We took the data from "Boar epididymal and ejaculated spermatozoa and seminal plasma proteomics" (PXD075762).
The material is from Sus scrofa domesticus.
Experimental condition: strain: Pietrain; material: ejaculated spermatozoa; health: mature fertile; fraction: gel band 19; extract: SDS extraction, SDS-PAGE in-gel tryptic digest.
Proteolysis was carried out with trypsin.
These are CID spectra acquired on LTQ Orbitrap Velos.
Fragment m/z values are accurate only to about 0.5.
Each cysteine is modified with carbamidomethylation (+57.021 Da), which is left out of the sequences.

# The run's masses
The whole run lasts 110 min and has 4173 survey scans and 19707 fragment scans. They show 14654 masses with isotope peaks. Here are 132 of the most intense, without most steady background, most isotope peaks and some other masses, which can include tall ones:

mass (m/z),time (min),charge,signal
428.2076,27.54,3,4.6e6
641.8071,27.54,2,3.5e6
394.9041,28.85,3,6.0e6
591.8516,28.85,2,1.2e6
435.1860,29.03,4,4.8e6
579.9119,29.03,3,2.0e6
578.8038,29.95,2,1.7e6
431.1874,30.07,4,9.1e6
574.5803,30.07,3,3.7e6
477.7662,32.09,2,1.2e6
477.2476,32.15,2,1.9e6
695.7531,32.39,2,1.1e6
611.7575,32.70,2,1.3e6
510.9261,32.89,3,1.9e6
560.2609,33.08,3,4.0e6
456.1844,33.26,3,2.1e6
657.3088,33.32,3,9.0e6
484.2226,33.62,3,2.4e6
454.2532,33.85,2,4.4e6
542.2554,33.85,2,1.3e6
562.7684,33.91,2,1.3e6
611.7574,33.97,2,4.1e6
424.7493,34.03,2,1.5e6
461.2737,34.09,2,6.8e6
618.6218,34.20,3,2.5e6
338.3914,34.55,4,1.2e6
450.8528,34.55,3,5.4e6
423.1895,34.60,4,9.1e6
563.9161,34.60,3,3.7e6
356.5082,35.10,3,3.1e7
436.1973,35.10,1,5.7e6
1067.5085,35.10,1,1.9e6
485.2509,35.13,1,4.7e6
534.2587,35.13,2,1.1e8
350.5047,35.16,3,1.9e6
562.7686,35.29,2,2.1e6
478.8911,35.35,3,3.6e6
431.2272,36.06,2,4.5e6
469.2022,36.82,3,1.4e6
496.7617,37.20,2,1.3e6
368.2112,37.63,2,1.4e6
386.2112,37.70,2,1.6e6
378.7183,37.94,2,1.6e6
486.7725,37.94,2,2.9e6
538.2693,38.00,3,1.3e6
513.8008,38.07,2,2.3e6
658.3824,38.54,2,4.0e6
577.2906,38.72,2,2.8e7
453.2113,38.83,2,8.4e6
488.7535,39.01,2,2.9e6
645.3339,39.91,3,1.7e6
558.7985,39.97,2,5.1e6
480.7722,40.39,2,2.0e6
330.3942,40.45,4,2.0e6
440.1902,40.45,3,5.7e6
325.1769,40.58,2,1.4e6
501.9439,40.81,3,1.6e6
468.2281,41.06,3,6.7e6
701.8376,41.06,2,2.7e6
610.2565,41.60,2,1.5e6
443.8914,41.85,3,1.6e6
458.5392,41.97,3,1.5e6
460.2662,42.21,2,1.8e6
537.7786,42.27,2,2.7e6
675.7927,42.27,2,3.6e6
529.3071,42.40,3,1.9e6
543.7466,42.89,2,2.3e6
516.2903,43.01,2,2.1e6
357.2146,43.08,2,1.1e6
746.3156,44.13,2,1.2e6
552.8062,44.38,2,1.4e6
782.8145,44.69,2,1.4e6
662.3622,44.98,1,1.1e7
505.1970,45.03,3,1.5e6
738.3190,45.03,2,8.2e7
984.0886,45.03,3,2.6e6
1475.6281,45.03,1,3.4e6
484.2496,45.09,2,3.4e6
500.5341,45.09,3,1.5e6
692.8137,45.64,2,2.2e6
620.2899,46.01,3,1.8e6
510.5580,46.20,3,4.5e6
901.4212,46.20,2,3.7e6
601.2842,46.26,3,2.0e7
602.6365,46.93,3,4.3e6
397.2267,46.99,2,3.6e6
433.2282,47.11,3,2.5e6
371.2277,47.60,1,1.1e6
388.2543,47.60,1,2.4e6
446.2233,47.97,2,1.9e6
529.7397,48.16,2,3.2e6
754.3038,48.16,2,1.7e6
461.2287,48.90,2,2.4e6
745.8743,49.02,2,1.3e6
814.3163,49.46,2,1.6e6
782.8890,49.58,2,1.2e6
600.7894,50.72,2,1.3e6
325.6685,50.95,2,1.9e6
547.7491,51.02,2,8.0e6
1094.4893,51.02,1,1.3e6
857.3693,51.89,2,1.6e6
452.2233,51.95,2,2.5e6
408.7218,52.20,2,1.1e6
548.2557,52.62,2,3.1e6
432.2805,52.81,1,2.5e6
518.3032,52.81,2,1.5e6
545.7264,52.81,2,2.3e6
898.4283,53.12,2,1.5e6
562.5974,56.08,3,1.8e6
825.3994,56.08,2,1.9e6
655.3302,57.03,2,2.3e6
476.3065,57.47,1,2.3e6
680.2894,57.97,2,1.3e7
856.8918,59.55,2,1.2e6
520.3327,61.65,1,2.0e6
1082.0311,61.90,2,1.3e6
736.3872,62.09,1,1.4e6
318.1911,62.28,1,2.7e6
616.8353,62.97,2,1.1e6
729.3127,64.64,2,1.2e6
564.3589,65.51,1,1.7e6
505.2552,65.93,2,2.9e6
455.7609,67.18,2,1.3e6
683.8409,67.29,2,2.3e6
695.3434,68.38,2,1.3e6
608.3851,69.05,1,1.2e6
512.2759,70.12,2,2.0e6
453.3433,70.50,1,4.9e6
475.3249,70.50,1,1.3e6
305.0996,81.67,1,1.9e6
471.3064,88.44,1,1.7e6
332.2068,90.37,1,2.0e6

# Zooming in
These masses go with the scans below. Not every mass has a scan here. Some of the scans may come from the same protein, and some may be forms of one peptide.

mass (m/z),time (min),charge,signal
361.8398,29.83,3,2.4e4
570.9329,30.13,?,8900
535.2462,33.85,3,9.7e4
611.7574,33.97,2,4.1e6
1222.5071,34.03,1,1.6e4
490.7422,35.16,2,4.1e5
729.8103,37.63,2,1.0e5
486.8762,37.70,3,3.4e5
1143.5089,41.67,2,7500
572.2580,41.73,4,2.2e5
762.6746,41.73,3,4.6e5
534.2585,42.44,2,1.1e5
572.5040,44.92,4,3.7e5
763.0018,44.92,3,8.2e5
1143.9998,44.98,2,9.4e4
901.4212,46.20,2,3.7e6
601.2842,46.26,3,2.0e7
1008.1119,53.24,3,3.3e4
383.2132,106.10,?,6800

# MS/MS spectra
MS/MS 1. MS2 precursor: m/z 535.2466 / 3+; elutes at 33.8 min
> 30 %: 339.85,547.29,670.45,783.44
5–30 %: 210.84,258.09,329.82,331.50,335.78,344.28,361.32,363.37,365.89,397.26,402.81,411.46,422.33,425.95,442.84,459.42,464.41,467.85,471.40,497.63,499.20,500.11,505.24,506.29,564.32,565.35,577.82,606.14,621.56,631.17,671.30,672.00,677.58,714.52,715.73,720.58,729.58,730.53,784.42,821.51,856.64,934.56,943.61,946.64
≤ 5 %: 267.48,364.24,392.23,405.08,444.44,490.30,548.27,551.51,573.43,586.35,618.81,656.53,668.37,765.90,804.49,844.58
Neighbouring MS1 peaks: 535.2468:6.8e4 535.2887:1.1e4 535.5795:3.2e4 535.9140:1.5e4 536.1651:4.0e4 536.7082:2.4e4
Interpretation: KSYANPCIFCSEK
How sure: 0.99
Labelled peaks: 331.50 (b6^2) | 361.32 (b3-18) | 363.37 (y3) | 411.46 (b7^2) | 422.33 (a4) | 467.85 (b8^2) | 547.29 (b5-17) | 548.27 (b5-17 13C) | 564.32 (b5) | 565.35 (b5 13C) | 577.82 (y9^2) | 621.56 (b10^2) | 670.45 (y5) | 671.30 (y5 13C) | 720.58 (b12-18^2) | 783.44 (y6) | 784.42 (y6 13C) | 821.51 (b7) | 934.56 (b8) | 943.61 (y7)

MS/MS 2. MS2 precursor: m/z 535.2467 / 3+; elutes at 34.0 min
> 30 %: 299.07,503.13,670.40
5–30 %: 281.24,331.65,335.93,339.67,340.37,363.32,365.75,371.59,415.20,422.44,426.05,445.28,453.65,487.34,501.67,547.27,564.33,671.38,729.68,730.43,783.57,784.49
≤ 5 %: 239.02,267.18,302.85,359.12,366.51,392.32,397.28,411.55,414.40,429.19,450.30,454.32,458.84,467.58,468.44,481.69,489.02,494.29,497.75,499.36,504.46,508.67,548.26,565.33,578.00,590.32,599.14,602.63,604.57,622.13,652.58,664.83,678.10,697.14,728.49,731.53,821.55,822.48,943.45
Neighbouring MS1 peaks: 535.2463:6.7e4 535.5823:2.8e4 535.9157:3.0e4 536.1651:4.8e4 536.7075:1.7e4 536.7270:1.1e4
Same precursor as scan 1 and at about the same time. Recurring here: scan 1's b5, b7, y3, y5, y6, y7 and y9^2.
Interpretation: KSYANPCIFCSEK
How sure: 0.99
Labelled peaks: 363.32 (y3) | 392.32 (y6^2) | 450.30 (b4) | 547.27 (b5-17) | 548.26 (b5-17 13C) | 564.33 (b5) | 565.33 (b5 13C) | 578.00 (y9^2) | 670.40 (y5) | 671.38 (y5 13C) | 783.57 (y6) | 784.49 (y6 13C) | 821.55 (b7) | 943.45 (y7)

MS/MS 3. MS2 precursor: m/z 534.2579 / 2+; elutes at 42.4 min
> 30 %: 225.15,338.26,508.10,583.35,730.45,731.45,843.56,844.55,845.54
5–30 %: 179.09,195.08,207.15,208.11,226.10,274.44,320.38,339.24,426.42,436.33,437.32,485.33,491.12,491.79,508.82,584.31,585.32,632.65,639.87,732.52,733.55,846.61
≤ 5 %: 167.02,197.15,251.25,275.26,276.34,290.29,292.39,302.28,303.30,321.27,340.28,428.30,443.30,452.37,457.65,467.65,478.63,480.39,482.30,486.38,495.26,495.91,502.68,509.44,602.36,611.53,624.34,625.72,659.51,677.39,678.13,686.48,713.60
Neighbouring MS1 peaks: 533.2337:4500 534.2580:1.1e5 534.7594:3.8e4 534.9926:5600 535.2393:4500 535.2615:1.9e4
Interpretation: SHLFFCTR
How sure: 0.99
Labelled peaks: 197.15 (a2) | 207.15 (b2-18) | 208.11 (b2-17) | 225.15 (b2) | 320.38 (b3-18) | 338.26 (b3) | 436.33 (y3) | 485.33 (b4) | 491.12 (y7^2) | 583.35 (y4) | 584.31 (y4 13C) | 730.45 (y5) | 843.56 (y6)

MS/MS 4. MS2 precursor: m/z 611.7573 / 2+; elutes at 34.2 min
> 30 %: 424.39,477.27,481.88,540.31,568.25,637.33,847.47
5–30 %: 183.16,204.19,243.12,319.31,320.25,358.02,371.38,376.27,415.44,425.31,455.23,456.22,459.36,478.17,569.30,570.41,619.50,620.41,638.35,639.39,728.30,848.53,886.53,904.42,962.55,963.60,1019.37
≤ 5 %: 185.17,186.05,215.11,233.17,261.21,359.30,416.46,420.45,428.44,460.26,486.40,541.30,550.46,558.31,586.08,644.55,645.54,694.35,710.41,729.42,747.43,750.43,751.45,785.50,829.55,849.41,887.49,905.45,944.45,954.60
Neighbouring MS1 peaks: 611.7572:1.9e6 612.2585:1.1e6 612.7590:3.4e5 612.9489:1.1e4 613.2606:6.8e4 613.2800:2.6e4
Interpretation: EMDPICGTN(deam)GK
How sure: 0.99
Labelled peaks: 204.19 (y2) | 233.17 (a2) | 243.12 (b2-18) | 261.21 (b2) | 319.31 (y3 or y6^2) | 358.02 (b3-18) | 376.27 (b3) | 415.44 (y8-18^2) | 424.39 (y8^2) | 455.23 (b4-18) | 459.36 (y5-18) | 477.27 (y5) | 478.17 (y5 13C) | 481.88 (y9^2) | 558.31 (a5) | 568.25 (b5-18) | 569.30 (b5-18 13C) | 637.33 (y6) | 638.35 (y6 13C) | 728.30 (b6-18) | 729.42 (b6-18 13C) | 750.43 (y7) | 847.47 (y8) | 848.53 (y8 13C) | 904.42 (b8) | 905.45 (b8 13C) | 944.45 (y9-18) | 962.55 (y9) | 963.60 (y9 13C) | 1019.37 (b9)

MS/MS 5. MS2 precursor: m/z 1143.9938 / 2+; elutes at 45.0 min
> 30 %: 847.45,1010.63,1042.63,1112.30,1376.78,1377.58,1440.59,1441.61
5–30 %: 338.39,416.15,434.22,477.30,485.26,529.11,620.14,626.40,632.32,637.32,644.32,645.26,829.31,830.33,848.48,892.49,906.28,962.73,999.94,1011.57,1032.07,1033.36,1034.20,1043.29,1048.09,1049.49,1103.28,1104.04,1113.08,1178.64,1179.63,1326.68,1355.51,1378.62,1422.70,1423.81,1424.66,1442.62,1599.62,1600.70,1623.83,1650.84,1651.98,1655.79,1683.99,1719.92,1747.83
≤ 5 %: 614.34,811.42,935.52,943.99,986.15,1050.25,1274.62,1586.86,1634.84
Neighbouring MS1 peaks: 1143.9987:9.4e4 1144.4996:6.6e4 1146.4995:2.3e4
Against scan 4, this peptide measures about 1064.47 Da heavier. Recurring here: scan 4's y5, y6, y8 and y9. Moved by the same mass: scan 4's b3 to 1440.59 (b11 here).
Interpretation: SHLFFCTREM(ox)DPICGTN(deam)GK
How sure: 0.85
Alternatives: something else [0.15]
Labelled peaks: 338.39 (b3) | 477.30 (y5) | 485.26 (b4) | 614.34 (b5-18) | 632.32 (b5) | 637.32 (y6) | 829.31 (y8-18) | 847.45 (y8) | 848.48 (y8 13C) | 906.28 (b14^2) | 962.73 (y9) | 1032.07 (y17^2) | 1042.63 (b17^2) | 1049.49 (b8) | 1178.64 (b9) | 1179.63 (b9 13C) | 1422.70 (b11-18) | 1423.81 (b11-17) | 1424.66 (b11-17 13C) | 1440.59 (b11) | 1441.61 (b11 13C) | 1650.84 (b13) | 1651.98 (b13 13C) | 1655.79 (y14)

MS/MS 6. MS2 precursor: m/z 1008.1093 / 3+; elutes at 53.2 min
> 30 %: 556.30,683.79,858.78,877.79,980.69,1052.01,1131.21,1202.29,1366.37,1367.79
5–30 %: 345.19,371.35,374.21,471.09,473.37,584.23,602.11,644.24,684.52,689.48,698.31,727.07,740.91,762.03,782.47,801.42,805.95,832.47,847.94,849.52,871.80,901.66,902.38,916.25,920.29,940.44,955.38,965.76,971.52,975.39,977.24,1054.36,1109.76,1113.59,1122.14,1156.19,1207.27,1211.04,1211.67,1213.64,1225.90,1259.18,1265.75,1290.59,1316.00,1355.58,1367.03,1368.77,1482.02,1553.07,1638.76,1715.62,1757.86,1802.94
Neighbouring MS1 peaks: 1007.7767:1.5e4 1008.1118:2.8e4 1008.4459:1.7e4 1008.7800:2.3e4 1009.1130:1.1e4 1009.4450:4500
Interpretation: EM(ox)DPICGTNGKSYAN(deam)PCIFCSEKLGR selected as M+1
How sure: 0.55
Alternatives: EM(ox)DPICGTN(deam)GKSYANPCIFCSEKLGR selected as M+1 [0.35]
Labelled peaks (best match): 345.19 (y3) | 374.21 (b3-18) | 473.37 (y4) | 683.79 (y11^2) | 689.48 (y6) | 801.42 (b7-18) | 832.47 (y7-17) | 849.52 (y7) | 858.78 (y14^2) | 877.79 (y23^3) | 902.38 (b8-18 or y15^2) | 916.25 (y24^3) | 920.29 (b8) | 1109.76 (y9) | 1316.00 (y23^2) | 1482.02 (y12) | 1802.94 (y15)

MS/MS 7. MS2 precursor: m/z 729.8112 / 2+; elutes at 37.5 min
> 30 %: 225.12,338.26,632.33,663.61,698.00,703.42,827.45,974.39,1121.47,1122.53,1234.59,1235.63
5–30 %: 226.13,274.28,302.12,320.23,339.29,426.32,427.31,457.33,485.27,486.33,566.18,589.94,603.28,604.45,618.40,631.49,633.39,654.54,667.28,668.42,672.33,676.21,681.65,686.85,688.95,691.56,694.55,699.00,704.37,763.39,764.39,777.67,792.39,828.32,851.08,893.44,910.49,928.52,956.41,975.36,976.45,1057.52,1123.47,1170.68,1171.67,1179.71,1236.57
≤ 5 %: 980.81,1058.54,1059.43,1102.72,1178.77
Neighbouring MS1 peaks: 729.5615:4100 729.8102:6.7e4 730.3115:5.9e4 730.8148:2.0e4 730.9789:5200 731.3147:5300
Against scan 3, the neutral mass is about 391.11 Da heavier. The peaks in common include that scan's b2, b3 and b4. Moved by the same mass: scan 3's y3 to 827.45 (y6 here), y4 to 974.39 (y7 here), y5 to 1121.47 (y8 here), y6 to 1234.59 (y9 here).
Interpretation: SHLFFCTREM(ox)D
How sure: 0.99
Labelled peaks: 225.12 (b2) | 320.23 (b3-18) | 338.26 (b3) | 457.33 (a4) | 485.27 (b4) | 566.18 (y4) | 589.94 (b9^2) | 632.33 (b5) | 633.39 (b5 13C) | 663.61 (b10^2) | 667.28 (y5) | 668.42 (y5 13C) | 792.39 (b6) | 827.45 (y6) | 828.32 (y6 13C) | 893.44 (b7) | 956.41 (y7-18) | 974.39 (y7) | 975.36 (y7 13C) | 1121.47 (y8) | 1122.53 (y8 13C) | 1234.59 (y9) | 1235.63 (y9 13C)

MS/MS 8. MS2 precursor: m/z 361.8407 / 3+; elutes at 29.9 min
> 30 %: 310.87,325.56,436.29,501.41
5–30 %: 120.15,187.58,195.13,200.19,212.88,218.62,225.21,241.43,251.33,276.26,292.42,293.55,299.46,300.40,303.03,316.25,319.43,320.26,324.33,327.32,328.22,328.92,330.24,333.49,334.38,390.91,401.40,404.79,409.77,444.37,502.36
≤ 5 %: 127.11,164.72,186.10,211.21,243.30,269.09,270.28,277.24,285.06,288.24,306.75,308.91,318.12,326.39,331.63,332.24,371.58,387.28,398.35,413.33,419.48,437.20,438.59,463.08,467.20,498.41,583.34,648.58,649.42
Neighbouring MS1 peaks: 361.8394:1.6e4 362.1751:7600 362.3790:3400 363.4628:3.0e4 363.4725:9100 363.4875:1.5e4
Interpretation: no peptide assigned

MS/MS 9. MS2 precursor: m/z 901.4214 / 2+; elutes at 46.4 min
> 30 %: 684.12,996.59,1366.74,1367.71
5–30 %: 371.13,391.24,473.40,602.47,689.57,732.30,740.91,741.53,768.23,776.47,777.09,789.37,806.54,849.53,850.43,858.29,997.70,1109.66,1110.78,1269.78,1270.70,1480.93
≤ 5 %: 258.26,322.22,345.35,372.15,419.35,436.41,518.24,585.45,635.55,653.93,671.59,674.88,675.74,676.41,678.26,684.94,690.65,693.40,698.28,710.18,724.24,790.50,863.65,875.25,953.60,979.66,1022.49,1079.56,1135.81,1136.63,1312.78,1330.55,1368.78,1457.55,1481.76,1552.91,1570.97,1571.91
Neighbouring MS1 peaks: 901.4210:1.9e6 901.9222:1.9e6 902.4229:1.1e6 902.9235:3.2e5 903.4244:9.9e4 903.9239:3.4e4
Interpretation: SYANPCIFCSEKLGR
How sure: 0.85
Alternatives: SYANPCIFCSEKGLR [0.10]
Labelled peaks (best match): 322.22 (b3) | 345.35 (y3) | 419.35 (b4-17) | 436.41 (b4) | 473.40 (y4) | 585.45 (y5-17) | 602.47 (y5) | 635.55 (y10^2) | 676.41 (b6-17) | 684.12 (y11^2) | 689.57 (y6) | 690.65 (y6 13C) | 693.40 (b6) | 740.91 (y12^2) | 776.47 (y13^2) | 789.37 (b7-17) | 806.54 (b7) | 849.53 (y7) | 850.43 (y7 13C) | 953.60 (b8) | 979.66 (y8-17) | 996.59 (y8) | 997.70 (y8 13C) | 1109.66 (y9) | 1110.78 (y9 13C) | 1269.78 (y10) | 1366.74 (y11) | 1367.71 (y11 13C) | 1480.93 (y12) | 1481.76 (y12 13C) | 1552.91 (b13-18)

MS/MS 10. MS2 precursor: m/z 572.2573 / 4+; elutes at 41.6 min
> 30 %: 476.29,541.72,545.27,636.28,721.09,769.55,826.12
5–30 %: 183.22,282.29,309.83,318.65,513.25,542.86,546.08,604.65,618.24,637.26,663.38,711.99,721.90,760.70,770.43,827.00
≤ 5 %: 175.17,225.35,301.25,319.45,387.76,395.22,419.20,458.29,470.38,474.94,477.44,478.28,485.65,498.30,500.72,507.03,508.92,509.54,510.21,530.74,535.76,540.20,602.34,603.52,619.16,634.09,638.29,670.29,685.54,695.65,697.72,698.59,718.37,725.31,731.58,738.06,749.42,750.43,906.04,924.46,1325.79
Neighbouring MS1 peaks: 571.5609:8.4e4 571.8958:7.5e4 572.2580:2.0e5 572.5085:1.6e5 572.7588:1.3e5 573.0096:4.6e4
Interpretation: SHLFFCTREM(ox)DPICGTNGK
How sure: 0.99
Labelled peaks: 301.25 (y3-17) | 318.65 (y6^2) | 419.20 (y4) | 458.29 (y5-18) | 476.29 (y5) | 477.44 (y5 13C) | 513.25 (b12^3) | 604.65 (b14^3) | 618.24 (y6-18) | 619.16 (y6-18 13C) | 636.28 (y6) | 637.26 (y6 13C) | 663.38 (b10^2) | 721.09 (b11^2) | 749.42 (y7) | 769.55 (b12^2) | 826.12 (b13^2) | 906.04 (b14^2) | 1325.79 (b10)

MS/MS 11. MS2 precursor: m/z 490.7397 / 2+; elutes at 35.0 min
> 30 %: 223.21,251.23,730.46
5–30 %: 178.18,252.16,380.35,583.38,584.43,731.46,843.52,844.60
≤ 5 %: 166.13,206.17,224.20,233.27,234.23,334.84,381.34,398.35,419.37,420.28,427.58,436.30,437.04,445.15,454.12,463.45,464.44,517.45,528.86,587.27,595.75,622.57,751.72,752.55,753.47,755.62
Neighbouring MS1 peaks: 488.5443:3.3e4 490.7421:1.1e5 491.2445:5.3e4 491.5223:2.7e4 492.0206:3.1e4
Relative to scan 3, this peptide measures about 87.04 Da lighter. Recurring here: scan 3's y3, y4, y5 and y6. Moved by the same mass: scan 3's b3 to 251.23 (b2 here), b4 to 398.35 (b3 here).
Interpretation: HLFFCTR
How sure: 0.95
Labelled peaks: 223.21 (a2) | 234.23 (b2-17) | 251.23 (b2) | 380.35 (b3-18) | 381.34 (b3-18 13C) | 398.35 (b3) | 436.30 (y3) | 583.38 (y4) | 584.43 (y4 13C) | 730.46 (y5) | 731.46 (y5 13C) | 843.52 (y6) | 844.60 (y6 13C)

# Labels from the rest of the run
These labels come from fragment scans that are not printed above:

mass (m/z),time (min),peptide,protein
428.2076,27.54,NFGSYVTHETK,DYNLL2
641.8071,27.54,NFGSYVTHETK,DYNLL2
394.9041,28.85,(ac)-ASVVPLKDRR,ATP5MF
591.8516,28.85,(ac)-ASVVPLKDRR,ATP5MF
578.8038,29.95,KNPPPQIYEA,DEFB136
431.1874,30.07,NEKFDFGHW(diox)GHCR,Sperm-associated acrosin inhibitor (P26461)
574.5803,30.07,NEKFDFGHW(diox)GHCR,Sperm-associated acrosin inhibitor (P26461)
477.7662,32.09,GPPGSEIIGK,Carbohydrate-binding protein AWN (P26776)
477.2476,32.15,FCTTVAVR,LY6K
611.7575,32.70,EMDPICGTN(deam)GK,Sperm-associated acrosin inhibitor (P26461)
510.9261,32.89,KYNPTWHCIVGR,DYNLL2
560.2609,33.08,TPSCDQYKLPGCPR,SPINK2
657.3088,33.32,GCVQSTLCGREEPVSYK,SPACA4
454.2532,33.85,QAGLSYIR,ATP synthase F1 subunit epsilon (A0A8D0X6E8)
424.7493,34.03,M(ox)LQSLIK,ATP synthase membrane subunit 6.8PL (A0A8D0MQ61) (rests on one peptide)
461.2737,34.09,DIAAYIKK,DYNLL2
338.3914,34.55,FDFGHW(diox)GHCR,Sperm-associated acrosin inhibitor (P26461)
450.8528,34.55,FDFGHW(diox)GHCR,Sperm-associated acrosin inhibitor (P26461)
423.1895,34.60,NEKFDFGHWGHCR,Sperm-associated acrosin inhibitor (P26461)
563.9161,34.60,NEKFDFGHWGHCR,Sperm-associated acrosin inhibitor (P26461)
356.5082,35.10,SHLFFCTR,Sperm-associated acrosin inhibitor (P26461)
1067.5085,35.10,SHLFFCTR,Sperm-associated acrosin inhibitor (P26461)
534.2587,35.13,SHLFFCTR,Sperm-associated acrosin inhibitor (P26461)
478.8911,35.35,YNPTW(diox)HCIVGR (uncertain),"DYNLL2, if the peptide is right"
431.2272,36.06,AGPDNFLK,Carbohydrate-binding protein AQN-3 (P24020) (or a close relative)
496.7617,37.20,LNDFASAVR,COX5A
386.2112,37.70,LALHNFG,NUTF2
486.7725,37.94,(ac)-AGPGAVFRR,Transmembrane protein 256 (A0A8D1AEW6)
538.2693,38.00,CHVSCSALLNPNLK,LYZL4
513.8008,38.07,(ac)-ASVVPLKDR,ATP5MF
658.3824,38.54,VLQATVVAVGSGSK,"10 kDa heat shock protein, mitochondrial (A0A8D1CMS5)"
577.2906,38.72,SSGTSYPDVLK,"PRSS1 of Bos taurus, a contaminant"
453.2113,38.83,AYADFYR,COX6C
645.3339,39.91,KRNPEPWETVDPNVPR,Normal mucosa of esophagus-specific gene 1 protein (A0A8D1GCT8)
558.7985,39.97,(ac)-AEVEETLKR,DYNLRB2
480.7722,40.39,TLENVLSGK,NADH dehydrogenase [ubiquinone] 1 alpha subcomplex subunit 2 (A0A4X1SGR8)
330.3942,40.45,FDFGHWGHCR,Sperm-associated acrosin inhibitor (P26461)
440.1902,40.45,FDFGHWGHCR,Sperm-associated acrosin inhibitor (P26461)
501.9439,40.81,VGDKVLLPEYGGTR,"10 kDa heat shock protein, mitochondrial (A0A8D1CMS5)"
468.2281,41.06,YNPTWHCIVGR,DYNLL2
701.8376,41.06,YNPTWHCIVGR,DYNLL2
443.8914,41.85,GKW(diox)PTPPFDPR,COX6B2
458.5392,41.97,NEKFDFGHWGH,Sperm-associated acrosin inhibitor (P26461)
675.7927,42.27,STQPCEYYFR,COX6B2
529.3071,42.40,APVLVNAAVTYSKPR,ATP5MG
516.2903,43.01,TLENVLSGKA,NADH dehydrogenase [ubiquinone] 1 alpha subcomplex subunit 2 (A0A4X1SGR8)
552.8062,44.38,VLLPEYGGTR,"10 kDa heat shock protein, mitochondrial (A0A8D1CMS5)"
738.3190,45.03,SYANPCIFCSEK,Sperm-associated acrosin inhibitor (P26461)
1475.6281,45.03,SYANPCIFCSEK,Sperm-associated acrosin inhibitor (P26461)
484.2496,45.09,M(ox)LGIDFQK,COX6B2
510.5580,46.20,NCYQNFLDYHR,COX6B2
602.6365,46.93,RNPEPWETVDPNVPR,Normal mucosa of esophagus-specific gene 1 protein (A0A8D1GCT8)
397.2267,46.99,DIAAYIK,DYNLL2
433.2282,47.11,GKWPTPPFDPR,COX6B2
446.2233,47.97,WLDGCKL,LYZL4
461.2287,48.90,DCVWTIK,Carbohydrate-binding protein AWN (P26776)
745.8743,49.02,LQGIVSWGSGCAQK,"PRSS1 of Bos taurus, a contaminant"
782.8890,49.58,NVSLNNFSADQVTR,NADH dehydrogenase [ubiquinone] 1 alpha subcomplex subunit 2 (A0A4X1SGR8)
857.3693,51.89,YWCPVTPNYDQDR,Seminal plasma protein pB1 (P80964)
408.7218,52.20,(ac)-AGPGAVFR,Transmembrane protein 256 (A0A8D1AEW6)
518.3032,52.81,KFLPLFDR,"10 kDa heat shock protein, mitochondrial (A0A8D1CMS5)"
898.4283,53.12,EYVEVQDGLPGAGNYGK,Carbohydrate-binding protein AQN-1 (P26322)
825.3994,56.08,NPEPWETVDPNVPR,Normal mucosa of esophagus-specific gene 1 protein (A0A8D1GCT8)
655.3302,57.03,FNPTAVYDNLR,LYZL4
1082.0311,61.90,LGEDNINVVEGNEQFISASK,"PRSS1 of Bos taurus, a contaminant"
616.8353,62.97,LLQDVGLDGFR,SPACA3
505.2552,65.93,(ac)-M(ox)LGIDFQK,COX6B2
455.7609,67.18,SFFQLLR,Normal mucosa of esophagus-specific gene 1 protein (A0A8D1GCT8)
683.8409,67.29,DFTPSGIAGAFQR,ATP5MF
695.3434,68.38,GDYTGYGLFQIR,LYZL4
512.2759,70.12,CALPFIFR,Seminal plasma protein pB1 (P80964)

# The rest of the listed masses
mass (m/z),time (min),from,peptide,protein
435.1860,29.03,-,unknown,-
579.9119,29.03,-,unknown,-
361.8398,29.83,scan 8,unknown,-
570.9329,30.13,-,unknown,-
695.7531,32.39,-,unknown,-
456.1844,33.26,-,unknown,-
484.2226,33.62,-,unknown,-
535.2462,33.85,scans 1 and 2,KSYANPCIFCSEK,Sperm-associated acrosin inhibitor (P26461)
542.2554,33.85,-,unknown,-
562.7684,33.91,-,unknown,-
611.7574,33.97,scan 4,EMDPICGTN(deam)GK,Sperm-associated acrosin inhibitor (P26461)
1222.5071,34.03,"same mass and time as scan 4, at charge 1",EMDPICGTN(deam)GK,Sperm-associated acrosin inhibitor (P26461)
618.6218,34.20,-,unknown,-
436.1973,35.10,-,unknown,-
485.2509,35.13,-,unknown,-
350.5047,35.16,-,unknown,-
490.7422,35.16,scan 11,HLFFCTR,Sperm-associated acrosin inhibitor (P26461)
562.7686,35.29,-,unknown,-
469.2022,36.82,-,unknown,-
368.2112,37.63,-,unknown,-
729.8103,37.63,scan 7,SHLFFCTREM(ox)D,Sperm-associated acrosin inhibitor (P26461)
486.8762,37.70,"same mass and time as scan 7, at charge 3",SHLFFCTREM(ox)D,Sperm-associated acrosin inhibitor (P26461)
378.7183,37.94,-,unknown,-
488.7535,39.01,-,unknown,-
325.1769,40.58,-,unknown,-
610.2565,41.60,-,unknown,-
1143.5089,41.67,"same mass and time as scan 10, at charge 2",SHLFFCTREM(ox)DPICGTNGK,Sperm-associated acrosin inhibitor (P26461)
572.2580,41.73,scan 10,SHLFFCTREM(ox)DPICGTNGK,Sperm-associated acrosin inhibitor (P26461)
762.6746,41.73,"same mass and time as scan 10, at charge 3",SHLFFCTREM(ox)DPICGTNGK,Sperm-associated acrosin inhibitor (P26461)
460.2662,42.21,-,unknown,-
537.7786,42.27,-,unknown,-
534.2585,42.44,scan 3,SHLFFCTR,Sperm-associated acrosin inhibitor (P26461)
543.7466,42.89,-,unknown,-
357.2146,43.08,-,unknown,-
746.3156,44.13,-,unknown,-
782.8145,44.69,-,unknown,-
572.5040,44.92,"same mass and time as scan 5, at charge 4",SHLFFCTREM(ox)DPICGTN(deam)GK,Sperm-associated acrosin inhibitor (P26461)
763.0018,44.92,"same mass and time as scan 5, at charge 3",SHLFFCTREM(ox)DPICGTN(deam)GK,Sperm-associated acrosin inhibitor (P26461)
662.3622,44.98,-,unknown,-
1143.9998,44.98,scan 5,SHLFFCTREM(ox)DPICGTN(deam)GK,Sperm-associated acrosin inhibitor (P26461)
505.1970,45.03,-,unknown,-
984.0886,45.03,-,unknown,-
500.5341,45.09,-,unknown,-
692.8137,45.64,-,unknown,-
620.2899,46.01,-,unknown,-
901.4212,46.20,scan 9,SYANPCIFCSEKLGR,Sperm-associated acrosin inhibitor (P26461)
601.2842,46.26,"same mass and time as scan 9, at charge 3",SYANPCIFCSEKLGR,Sperm-associated acrosin inhibitor (P26461)
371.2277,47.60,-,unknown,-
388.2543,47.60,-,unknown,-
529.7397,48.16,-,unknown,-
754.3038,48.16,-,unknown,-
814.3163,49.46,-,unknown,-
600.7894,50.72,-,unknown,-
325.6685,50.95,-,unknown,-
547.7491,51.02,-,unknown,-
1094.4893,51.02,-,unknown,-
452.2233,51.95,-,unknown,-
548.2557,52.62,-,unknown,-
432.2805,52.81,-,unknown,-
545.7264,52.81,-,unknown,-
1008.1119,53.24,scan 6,EM(ox)DPICGTNGKSYAN(deam)PCIFCSEKLGR selected as M+1 (uncertain),Sperm-associated acrosin inhibitor (P26461)
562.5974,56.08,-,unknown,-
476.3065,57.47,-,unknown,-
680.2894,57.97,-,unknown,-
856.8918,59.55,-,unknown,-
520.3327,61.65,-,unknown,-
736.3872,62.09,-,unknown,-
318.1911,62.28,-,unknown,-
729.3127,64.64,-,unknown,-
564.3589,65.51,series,"probably a PEG-type polymer or detergent, in a series 44.026 Da apart in neutral mass",-
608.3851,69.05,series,"probably a PEG-type polymer or detergent, in a series 44.026 Da apart in neutral mass",-
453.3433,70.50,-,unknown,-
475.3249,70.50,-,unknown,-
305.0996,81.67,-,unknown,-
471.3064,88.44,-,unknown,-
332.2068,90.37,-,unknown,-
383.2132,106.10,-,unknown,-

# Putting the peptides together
- Scans 1, 2, 3, 4, 5, 6, 7, 9, 10 and 11: 8 peptides of Sperm-associated acrosin inhibitor (P26461). These scans cover residues 43-76 of its 97 residues.